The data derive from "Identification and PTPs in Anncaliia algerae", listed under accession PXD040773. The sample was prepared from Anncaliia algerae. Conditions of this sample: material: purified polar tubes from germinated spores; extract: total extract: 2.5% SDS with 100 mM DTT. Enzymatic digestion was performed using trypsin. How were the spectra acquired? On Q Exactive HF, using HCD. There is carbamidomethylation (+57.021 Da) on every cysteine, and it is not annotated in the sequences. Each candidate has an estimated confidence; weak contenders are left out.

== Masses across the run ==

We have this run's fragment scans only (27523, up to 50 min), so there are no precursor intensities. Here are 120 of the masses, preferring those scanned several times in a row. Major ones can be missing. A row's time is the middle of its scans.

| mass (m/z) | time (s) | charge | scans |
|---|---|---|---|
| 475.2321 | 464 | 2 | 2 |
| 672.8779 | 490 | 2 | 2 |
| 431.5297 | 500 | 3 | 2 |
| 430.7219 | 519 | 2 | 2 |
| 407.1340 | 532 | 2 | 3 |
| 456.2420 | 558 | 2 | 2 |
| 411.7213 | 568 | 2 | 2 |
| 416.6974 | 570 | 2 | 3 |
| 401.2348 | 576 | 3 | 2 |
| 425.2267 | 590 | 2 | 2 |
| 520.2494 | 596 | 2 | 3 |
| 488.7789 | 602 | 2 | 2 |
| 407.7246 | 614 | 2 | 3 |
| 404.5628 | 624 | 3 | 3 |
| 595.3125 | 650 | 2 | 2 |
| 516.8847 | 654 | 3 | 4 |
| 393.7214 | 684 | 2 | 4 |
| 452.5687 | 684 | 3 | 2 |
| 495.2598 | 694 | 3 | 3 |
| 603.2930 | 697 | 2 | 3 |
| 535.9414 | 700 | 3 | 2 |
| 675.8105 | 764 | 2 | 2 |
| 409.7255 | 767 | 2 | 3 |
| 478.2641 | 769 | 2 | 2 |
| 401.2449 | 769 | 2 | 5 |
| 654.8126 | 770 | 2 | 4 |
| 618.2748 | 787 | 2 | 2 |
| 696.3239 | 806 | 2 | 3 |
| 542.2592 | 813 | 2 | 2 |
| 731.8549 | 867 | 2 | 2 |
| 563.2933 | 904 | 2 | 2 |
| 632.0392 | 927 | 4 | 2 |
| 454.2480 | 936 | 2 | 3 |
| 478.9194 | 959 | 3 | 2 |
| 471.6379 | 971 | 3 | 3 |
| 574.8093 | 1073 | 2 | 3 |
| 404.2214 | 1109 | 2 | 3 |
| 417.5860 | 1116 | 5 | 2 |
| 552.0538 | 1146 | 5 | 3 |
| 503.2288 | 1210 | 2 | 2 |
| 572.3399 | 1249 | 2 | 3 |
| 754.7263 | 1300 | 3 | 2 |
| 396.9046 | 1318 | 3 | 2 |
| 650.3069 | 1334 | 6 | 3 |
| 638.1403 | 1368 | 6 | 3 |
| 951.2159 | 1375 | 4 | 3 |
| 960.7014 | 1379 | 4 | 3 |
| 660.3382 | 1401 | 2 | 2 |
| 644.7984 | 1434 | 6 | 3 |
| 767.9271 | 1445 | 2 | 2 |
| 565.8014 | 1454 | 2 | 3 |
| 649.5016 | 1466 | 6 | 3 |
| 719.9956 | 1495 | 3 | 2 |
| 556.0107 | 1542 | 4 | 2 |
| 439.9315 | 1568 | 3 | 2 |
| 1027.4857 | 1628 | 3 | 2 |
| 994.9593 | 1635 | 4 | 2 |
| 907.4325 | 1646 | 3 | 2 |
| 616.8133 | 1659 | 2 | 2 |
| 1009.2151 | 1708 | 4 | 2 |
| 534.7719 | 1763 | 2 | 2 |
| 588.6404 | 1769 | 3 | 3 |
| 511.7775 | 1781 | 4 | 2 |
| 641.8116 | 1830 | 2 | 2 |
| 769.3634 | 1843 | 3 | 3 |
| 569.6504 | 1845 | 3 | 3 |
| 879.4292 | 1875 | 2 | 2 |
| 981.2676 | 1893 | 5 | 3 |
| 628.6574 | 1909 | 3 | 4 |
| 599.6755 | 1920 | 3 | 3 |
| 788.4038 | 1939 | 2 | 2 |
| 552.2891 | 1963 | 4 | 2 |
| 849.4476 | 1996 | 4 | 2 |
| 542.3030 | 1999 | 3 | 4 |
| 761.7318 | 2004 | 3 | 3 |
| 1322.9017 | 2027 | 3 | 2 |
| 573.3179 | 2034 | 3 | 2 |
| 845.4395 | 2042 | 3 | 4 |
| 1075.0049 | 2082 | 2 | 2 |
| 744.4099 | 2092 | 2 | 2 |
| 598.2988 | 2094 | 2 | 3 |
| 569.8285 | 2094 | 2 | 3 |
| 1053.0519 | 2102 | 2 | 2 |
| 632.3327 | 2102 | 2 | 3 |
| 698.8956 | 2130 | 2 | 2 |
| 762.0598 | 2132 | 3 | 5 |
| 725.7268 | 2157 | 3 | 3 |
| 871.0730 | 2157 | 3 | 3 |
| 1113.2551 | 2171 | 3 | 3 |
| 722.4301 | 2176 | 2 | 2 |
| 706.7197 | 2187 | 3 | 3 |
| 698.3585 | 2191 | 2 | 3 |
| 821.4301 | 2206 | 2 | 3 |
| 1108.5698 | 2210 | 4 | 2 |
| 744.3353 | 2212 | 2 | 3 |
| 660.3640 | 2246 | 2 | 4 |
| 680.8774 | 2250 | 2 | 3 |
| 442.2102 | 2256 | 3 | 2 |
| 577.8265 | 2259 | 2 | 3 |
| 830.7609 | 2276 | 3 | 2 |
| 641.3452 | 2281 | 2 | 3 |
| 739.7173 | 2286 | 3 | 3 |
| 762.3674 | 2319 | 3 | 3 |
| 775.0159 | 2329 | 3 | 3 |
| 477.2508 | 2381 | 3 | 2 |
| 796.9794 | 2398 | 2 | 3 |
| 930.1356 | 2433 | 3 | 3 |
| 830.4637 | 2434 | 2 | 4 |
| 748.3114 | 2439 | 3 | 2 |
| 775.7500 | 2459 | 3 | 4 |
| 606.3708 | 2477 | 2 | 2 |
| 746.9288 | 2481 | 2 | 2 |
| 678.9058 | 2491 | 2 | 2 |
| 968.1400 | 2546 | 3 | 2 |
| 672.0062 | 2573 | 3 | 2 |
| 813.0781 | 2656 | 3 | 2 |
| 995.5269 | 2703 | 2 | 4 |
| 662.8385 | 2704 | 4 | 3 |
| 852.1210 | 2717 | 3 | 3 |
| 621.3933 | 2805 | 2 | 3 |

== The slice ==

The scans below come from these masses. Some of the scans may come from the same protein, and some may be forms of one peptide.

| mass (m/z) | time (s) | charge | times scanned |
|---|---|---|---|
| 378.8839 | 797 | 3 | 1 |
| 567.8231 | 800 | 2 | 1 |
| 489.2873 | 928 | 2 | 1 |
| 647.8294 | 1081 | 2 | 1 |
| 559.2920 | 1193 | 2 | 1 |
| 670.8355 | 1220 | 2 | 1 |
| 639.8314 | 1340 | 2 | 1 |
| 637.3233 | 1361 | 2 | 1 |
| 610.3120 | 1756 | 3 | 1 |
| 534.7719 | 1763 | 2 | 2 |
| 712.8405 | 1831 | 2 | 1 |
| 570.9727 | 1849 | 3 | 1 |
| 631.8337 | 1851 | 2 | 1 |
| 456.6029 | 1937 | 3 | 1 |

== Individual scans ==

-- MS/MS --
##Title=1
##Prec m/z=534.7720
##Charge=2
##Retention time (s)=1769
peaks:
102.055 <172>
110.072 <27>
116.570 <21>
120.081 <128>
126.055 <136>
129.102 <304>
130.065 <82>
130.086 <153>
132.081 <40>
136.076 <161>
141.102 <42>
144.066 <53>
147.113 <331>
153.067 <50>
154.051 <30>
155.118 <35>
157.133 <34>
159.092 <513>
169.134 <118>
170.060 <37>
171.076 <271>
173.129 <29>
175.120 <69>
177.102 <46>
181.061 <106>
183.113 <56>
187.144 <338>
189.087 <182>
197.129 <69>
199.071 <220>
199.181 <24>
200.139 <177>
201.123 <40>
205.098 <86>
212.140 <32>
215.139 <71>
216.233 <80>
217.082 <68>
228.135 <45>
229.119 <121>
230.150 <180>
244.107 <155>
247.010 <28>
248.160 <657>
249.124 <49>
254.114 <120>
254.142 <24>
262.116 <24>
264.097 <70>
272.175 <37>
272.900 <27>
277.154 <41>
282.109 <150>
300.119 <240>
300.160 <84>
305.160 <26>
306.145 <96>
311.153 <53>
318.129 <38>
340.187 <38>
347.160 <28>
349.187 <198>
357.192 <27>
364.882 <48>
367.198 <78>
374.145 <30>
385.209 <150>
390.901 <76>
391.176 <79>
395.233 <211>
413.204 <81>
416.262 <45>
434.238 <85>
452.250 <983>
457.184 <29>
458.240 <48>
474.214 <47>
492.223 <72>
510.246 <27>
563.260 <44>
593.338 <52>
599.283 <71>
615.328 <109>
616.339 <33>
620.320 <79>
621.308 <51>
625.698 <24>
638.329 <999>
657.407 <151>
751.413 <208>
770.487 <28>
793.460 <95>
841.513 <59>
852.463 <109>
What each peak is:
ion	m/z
y1 +K	147.113
y2 +T	248.160
y3 +F	395.233
y4 +G	452.250
y5 +W	638.329
y6 +L	751.413
y7 +T	852.463
b2 +ES	217.082
b3 +T	318.129
y1-H2O	129.102
y1-NH3	130.086
y2-H2O	230.150
y4-H2O	434.238
y5-H2O	620.320
y5-NH3	621.308
y5-NH3++	311.153
b2-H2O	199.071
b3-H2O	300.119
b4-H2O	413.204
b5-H2O	599.283
a1	102.055
a2	189.087
GF-CO internal	177.102
TL-CO internal	187.144
TL-H2O internal	197.129
GF internal	205.098
TL internal	215.139
WG internal	244.107
FT internal	249.124
GFT internal	306.145
LWG internal	357.192
WGF internal	391.176
TLWG internal	458.240
WGFT internal	492.223
immonium F	120.081
immonium W	159.092
Hits:
#1 ESTLWGFTK, confident, 99%

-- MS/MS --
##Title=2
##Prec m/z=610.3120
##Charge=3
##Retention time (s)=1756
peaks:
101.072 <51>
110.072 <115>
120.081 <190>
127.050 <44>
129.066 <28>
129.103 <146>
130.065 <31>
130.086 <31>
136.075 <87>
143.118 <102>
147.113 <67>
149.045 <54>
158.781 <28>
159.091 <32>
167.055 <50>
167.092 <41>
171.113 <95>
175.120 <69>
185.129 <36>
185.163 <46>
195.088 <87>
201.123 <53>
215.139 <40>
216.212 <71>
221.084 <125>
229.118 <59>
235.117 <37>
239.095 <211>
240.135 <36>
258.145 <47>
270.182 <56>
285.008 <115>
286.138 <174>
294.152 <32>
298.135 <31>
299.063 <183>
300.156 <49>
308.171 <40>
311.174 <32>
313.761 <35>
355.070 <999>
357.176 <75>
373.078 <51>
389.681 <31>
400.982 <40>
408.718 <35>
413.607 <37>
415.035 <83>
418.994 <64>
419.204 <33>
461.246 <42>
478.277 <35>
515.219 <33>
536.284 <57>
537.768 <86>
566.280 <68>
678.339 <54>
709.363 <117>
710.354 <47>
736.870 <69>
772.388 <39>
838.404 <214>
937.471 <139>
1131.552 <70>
What each peak is:
ion	m/z
y1 +R	175.120
y4 +SAQ	461.246
y6 +TF	709.363
y7 +E	838.404
y8 +V	937.471
y9++ +H	537.768
y10 +G	1131.552
y10++	566.280
y13++ +VEI	736.870
y14++ +A	772.388
b3 +GDL	286.138
b4 +A	357.176
y12-H2O++	678.339
a3	258.145
DLA internal	300.156
IGH internal	308.171
immonium Q	101.072
immonium H	110.072
immonium F	120.081
Hits:
#1 GDLAVEIGHVETFSAQR, confident, 99%

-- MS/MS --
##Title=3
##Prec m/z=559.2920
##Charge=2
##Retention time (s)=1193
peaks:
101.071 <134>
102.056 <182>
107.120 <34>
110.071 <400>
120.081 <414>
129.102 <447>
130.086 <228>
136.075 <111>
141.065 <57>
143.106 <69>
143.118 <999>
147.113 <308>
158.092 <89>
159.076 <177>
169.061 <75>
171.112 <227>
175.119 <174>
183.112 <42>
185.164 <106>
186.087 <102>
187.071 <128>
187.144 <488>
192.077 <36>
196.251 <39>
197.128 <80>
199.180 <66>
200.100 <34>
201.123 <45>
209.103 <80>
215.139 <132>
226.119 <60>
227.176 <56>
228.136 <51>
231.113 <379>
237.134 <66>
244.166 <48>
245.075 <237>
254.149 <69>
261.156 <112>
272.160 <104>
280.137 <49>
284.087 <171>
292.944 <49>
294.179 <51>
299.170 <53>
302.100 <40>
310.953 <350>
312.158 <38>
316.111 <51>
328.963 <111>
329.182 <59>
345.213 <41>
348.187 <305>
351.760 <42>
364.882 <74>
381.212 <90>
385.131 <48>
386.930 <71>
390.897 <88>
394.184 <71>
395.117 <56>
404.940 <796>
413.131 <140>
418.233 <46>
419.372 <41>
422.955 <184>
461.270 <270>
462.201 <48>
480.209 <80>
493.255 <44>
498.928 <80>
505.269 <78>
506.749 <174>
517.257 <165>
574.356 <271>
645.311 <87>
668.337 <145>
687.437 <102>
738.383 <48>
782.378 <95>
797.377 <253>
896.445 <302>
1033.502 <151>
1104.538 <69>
What each peak is:
ion	m/z
y1 +K	147.113
y2 +N	261.156
y3 +S	348.187
y4 +L	461.270
y5 +I	574.356
y6 +I	687.437
b2 +EG	187.071
b3 +D	302.100
y1-H2O	129.102
y1-NH3	130.086
b2-H2O	169.061
b3-H2O	284.087
b4-H2O	413.131
a1	102.056
a2	159.076
Hits:
#1 EGDEIILSNK, confident, 99%
Probably co-isolated: GITINAAHVEYSTAAR, charge 3, m/z 558.63; its peaks: b2 171.112, y1 175.119, b3 272.160, y5 505.269, y6 668.337, y7 797.377, y8 896.445, y9 1033.502, y10 1104.538

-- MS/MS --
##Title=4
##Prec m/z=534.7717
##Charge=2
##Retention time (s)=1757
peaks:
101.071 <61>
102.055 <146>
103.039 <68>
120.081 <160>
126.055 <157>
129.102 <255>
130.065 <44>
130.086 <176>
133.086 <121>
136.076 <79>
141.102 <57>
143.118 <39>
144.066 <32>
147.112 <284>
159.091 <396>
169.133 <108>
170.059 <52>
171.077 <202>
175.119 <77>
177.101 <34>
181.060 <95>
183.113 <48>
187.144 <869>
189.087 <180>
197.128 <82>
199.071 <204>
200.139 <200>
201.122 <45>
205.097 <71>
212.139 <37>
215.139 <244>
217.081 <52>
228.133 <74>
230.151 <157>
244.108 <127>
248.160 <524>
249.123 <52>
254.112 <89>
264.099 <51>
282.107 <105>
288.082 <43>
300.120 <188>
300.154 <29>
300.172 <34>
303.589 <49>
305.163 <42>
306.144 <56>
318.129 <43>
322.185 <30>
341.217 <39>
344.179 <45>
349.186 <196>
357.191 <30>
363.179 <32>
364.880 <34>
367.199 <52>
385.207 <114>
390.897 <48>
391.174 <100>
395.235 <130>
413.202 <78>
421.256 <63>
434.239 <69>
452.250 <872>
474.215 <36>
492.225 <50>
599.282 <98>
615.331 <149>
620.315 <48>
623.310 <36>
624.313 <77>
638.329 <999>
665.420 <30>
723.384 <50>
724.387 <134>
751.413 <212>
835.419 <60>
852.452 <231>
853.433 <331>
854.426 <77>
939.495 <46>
Same precursor as scan 1 and at about the same time. Recurring here: scan 1's b2, b3, y1, y2, y4, y5 and y6.
What each peak is:
ion	m/z
y1 +K	147.112
y2 +T	248.160
y4 +GF	452.250
y5 +W	638.329
y6 +L	751.413
y8 +ST	939.495
b2 +ES	217.081
b3 +T	318.129
y1-H2O	129.102
y1-NH3	130.086
y2-H2O	230.151
y4-H2O	434.239
y5-H2O	620.315
b2-H2O	199.071
b3-H2O	300.120
b4-H2O	413.202
b5-H2O	599.282
a1	102.055
a2	189.087
GF-CO internal	177.101
TL-CO internal	187.144
TL-H2O internal	197.128
GF internal	205.097
TL internal	215.139
WG internal	244.108
FT internal	249.123
LW internal	300.172
GFT internal	306.144
LWG internal	357.191
WGF internal	391.174
WGFT internal	492.225
immonium F	120.081
immonium W	159.091
Hits:
#1 ESTLWGFTK, confident, 99%

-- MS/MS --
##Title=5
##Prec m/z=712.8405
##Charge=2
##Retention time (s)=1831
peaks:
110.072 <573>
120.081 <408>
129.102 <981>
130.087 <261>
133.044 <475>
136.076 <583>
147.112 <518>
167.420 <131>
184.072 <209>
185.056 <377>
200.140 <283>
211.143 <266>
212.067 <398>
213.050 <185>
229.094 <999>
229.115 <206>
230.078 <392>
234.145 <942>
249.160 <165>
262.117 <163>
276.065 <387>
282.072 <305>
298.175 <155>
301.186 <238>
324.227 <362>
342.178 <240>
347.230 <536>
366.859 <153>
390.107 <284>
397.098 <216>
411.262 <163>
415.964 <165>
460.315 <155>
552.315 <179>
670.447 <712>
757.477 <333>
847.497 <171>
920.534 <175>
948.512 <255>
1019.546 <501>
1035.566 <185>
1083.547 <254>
What each peak is:
ion	m/z
y1 +K	147.112
y2 +S	234.145
y3 +I	347.230
y4 +L	460.315
y6 +PL	670.447
y7 +S	757.477
y8 +Y	920.534
y9 +D	1035.566
b2 +DN	230.078
b3 +C	390.107
y1-H2O	129.102
y1-NH3	130.087
b2-H2O	212.067
b2-NH3	213.050
SPL internal	298.175
PLL internal	324.227
SPLL internal	411.262
immonium C(cam)	133.044
immonium Y	136.076
Hits:
#1 DNCDYSPLLISK, confident, 99%

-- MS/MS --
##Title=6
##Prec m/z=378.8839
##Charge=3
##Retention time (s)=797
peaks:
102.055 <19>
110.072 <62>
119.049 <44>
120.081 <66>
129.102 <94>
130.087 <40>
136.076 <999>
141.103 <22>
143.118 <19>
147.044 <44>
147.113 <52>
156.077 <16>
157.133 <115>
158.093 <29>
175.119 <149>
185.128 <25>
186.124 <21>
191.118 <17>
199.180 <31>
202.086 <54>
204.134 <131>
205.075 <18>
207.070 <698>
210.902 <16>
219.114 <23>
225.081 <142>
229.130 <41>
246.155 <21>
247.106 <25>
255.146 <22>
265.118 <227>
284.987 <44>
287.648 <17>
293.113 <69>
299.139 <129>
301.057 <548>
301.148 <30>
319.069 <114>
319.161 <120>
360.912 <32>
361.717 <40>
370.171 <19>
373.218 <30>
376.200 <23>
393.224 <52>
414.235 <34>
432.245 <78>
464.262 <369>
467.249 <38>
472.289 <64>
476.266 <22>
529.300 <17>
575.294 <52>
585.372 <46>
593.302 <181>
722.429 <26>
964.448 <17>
What each peak is:
ion	m/z
y1 +R	175.119
y3 +TP	373.218
y4 +V	472.289
y5 +L	585.372
y6 +H	722.429
y6++	361.717
b2 +AL	185.128
b8++	432.245
y1-NH3	158.093
y2-NH3	255.146
y8-NH3++	467.249
a2	157.133
immonium H	110.072
Hits:
#1 ALNNHLVTPR, fairly confident, 90%

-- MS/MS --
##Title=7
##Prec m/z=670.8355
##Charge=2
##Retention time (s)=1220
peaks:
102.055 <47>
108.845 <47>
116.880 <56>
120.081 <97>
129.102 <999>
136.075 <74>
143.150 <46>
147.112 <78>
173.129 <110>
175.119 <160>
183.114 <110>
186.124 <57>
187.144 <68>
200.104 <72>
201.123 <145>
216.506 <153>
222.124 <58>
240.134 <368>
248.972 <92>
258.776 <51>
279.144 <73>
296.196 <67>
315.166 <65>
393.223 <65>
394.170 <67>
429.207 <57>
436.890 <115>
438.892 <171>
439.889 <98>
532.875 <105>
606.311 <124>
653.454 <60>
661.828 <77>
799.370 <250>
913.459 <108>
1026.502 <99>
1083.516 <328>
What each peak is:
ion	m/z
y1 +R	175.119
y3 +FA	393.223
y6 +ENY	799.370
y8 +NL	1026.502
y9 +G	1083.516
y10++ +K	606.311
b3 +EKG	315.166
b4 +N	429.207
b2-H2O	240.134
a1	102.055
parent-H2O++	661.828
immonium F	120.081
immonium Y	136.075
Hits:
#1 EKGNLENYFAR, confident, 99%

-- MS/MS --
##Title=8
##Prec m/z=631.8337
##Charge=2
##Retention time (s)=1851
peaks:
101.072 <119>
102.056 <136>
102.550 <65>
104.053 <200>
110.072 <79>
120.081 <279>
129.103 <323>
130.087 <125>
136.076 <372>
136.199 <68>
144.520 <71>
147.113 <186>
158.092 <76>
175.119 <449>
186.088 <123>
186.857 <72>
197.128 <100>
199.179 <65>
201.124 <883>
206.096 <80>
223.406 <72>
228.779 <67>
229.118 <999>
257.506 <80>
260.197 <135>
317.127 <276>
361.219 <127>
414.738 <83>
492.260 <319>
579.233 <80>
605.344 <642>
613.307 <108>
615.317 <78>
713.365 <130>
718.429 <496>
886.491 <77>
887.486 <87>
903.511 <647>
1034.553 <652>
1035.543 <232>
What each peak is:
ion	m/z
y1 +R	175.119
y3 +SV	361.219
y4 +M	492.260
y5 +I	605.344
y6 +I	718.429
y8 +GQ	903.511
y9 +M	1034.553
b2 +VE	229.118
y1-NH3	158.092
y7-H2O++	414.738
y8-NH3	886.491
a2	201.124
GQ internal	186.088
MGQ internal	317.127
immonium Q	101.072
immonium E	102.056
immonium M	104.053
y8-NH3 isotope	887.486
Hits:
#1 VEMGQIIMSVR, confident, 99%

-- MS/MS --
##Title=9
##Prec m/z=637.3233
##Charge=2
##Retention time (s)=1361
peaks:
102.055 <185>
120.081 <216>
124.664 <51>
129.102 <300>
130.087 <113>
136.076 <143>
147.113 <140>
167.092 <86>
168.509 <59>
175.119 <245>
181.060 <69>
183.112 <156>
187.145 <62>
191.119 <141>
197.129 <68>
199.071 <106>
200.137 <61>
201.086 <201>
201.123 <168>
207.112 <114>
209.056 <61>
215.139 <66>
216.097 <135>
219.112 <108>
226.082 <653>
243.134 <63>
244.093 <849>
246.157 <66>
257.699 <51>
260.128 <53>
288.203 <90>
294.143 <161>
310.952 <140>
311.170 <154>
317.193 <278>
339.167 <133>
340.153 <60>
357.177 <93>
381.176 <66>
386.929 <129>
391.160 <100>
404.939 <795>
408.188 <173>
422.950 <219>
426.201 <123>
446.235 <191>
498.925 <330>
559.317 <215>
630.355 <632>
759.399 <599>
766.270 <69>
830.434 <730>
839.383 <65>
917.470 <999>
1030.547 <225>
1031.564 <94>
What each peak is:
ion	m/z
y1 +R	175.119
y2 +A	246.157
y3 +A	317.193
y4 +E	446.235
y5 +L	559.317
y6 +A	630.355
y7 +E	759.399
y8 +A	830.434
y9 +S	917.470
y10 +L	1030.547
b2 +EN	244.093
b3 +L	357.177
b2-H2O	226.082
b3-H2O	339.167
b3-NH3	340.153
b4-H2O	426.201
a1	102.055
a2	216.097
LS-H2O internal	183.112
AE internal	201.086
LS internal	201.123
LE-CO internal	215.139
LE internal	243.134
Hits:
#1 ENLSAEALEAAR, confident, 99%

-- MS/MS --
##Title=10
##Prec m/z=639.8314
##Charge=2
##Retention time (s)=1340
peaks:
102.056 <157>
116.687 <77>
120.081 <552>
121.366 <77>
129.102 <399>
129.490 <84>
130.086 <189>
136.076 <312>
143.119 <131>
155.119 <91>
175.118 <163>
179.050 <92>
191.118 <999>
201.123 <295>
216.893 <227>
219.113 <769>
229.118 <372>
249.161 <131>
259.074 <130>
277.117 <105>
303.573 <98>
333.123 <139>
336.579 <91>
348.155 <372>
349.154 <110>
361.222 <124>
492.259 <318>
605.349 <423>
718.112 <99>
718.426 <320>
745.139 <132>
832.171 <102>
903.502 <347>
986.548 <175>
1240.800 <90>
Against scan 8, the neutral mass is about 16.00 Da heavier. Shared peaks include that scan's b2, y1, y3, y4, y5, y6 and y8.
What each peak is:
ion	m/z
y1 +R	175.118
y3 +SV	361.222
y4 +M	492.259
y5 +I	605.349
y6 +I	718.426
y8 +GQ	903.502
b2 +VE	229.118
y9-CH4SO	986.548
a2	201.123
a3	348.155
M[+15.9949]GQ internal	333.123
immonium E	102.056
Hits:
#1 VEM[+15.9949]GQIIMSVR, confident, 99%

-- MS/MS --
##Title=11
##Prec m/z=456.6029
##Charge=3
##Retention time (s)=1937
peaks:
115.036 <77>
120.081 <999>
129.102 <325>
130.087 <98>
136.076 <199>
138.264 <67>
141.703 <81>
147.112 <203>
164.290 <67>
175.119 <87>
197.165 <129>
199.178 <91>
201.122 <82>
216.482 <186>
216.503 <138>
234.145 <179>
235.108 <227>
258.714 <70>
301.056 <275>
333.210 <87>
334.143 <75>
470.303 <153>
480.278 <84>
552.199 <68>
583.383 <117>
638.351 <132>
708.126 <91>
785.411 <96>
What each peak is:
ion	m/z
y1 +K	147.112
y2 +S	234.145
y3 +V	333.210
y4 +F	480.278
y6 +AS	638.351
y7 +F	785.411
b4	470.303
b5 +I	583.383
y1-H2O	129.102
y1-NH3	130.087
SF internal	235.108
immonium F	120.081
Hits:
#1 KVEIIFASFVSK, confident, 99%

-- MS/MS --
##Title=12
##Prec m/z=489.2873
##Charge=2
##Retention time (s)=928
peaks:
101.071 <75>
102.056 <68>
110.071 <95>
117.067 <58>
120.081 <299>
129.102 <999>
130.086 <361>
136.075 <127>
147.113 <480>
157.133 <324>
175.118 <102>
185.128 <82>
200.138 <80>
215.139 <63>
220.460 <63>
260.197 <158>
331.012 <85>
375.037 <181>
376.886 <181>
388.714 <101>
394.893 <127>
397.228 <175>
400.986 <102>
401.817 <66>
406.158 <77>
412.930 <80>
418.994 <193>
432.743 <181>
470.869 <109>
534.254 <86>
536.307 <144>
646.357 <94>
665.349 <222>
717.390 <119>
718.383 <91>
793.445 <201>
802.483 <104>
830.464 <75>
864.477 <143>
What each peak is:
ion	m/z
y1 +K	147.113
y2 +L	260.197
y4 +EF	536.307
y5 +E	665.349
y6 +K	793.445
y6++	397.228
y7 +A	864.477
y7++	432.743
b2 +LA	185.128
b6	718.383
y1-H2O	129.102
y1-NH3	130.086
y6-NH3++	388.714
a2	157.133
AK internal	200.138
EEF internal	406.158
KEEF internal	534.254
immonium E	102.056
immonium F	120.081
Hits:
#1 LAKEEFLK, fairly confident, 95%

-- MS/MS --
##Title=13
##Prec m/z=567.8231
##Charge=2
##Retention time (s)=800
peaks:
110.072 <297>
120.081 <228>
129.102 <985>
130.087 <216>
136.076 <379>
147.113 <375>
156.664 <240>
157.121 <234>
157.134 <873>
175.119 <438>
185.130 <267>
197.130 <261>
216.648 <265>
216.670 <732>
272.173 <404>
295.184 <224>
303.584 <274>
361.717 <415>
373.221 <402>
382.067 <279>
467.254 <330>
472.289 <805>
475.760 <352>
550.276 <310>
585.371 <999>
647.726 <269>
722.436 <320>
Same neutral mass as scan 6, in a different charge state and at about the same time. Recurring here: that scan's b2, y1, y3, y4, y5, y6 and y6++.
What each peak is:
ion	m/z
y1 +R	175.119
y2 +P	272.173
y3 +T	373.221
y4 +V	472.289
y5 +L	585.371
y6 +H	722.436
y6++	361.717
y8++ +NN	475.760
b2 +AL	185.130
b5 +NNH	550.276
y8-NH3++	467.254
a2	157.134
immonium H	110.072
Hits:
#1 ALNNHLVTPR, confident, 99%

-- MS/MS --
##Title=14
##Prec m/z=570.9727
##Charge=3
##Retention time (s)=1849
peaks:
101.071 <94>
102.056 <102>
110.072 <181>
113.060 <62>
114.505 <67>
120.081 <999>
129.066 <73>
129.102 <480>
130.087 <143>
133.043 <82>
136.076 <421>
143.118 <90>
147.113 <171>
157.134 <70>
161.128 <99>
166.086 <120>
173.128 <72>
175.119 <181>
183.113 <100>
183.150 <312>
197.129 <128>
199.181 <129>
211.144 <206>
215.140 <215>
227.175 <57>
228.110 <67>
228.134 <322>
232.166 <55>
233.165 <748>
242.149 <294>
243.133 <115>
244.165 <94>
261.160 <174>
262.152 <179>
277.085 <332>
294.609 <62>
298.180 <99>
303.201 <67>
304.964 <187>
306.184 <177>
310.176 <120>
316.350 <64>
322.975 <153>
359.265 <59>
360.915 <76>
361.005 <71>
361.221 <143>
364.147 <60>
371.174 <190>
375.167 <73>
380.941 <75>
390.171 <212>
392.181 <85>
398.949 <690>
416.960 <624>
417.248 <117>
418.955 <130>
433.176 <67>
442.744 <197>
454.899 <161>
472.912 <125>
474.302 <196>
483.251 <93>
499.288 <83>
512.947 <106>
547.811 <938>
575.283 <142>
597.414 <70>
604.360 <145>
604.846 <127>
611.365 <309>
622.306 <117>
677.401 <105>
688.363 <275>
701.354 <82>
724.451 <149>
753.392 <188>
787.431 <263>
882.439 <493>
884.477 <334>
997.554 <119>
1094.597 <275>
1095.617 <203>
What each peak is:
ion	m/z
y1 +R	175.119
y2 +S	262.152
y3 +V	361.221
y4 +L	474.302
y5 +H	611.365
y5++	306.184
y6 +I	724.451
y7 +C	884.477
y7++	442.744
y8 +L	997.554
y8++	499.288
y9 +P	1094.597
y9++	547.811
y10++ +L	604.360
b2 +AG	129.066
b3 +V	228.134
b4 +M[+15.9949]	375.167
a2	101.071
PLC internal	371.174
M[+15.9949]EL internal	390.171
GVM[+15.9949]E internal	433.176
immonium E	102.056
immonium H	110.072
immonium C(cam)	133.043
Hits:
#1 AGVM[+15.9949]ELPLCIHLVSR, confident, 99%

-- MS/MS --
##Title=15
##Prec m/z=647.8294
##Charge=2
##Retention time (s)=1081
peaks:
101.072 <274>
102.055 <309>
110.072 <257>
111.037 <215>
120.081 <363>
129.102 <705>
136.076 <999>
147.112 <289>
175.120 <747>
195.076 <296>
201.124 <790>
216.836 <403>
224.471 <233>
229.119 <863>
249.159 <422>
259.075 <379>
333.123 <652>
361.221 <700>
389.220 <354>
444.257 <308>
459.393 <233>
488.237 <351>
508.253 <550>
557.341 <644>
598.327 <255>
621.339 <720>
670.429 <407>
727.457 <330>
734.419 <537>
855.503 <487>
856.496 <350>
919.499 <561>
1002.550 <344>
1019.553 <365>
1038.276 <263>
Against scan 10, the neutral mass is about 16.00 Da heavier. Recurring here: scan 10's b2, y1 and y3. Shifted by that mass: scan 10's y4 to 508.253, y5 to 621.339, y6 to 734.419, y8 to 919.499.
What each peak is:
ion	m/z
y1 +R	175.120
y3 +SV	361.221
y4 +M[+15.9949]	508.253
y5 +I	621.339
y6 +I	734.419
y8 +GQ	919.499
b2 +VE	229.119
y4-CH4SO	444.257
y5-CH4SO	557.341
y6-CH4SO	670.429
y8-CH4SO	855.503
a2	201.124
M[+15.9949]GQ internal	333.123
immonium Q	101.072
immonium E	102.055
Hits:
#1 VEM[+15.9949]GQIIM[+15.9949]SVR, confident, 99%

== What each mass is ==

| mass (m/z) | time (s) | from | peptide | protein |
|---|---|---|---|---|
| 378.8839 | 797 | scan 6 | ALNNHLVTPR | Pyruvate kinase (A0A059F3D0) |
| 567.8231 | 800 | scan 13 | ALNNHLVTPR | Pyruvate kinase (A0A059F3D0) |
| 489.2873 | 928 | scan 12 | LAKEEFLK | Ribosomal protein L10.e (A0A059F2J4) |
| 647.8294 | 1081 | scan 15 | VEM[+15.9949]GQIIM[+15.9949]SVR | Ribosomal protein L10.e (A0A059F2J4) |
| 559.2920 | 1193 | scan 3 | EGDEIILSNK | Pyruvate kinase (A0A059F3D0) |
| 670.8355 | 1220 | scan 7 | EKGNLENYFAR | Ribosomal protein L10.e (A0A059F2J4) |
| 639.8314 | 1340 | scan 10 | VEM[+15.9949]GQIIMSVR | Ribosomal protein L10.e (A0A059F2J4) |
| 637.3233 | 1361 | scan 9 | ENLSAEALEAAR | Ribosomal protein L10.e (A0A059F2J4) |
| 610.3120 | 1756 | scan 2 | GDLAVEIGHVETFSAQR | Pyruvate kinase (A0A059F3D0) |
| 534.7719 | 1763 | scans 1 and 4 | ESTLWGFTK | Ribosomal protein L10.e (A0A059F2J4) |
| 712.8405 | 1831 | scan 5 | DNCDYSPLLISK | Pyruvate kinase (A0A059F3D0) |
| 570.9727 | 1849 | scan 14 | AGVM[+15.9949]ELPLCIHLVSR | Ribosomal protein L10.e (A0A059F2J4) |
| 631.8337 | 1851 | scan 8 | VEMGQIIMSVR | Ribosomal protein L10.e (A0A059F2J4) |
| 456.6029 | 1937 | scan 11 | KVEIIFASFVSK | Pyruvate kinase (A0A059F3D0) |

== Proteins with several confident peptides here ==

- Scans 1, 4, 7, 8, 9, 10, 12, 14 and 15: 6 peptides of Ribosomal protein L10.e (H312_01170, A0A059F2J4). These scans cover residues 41-55, 58-69, 129-139, 167-183 and 202-212 of its 217 residues.
- Scans 2, 3, 5, 6, 11 and 13: 5 peptides of Pyruvate kinase (H312_00888, A0A059F3D0). These scans cover residues 86-95, 142-151, 181-192, 205-216 and 241-257 of its 424 residues.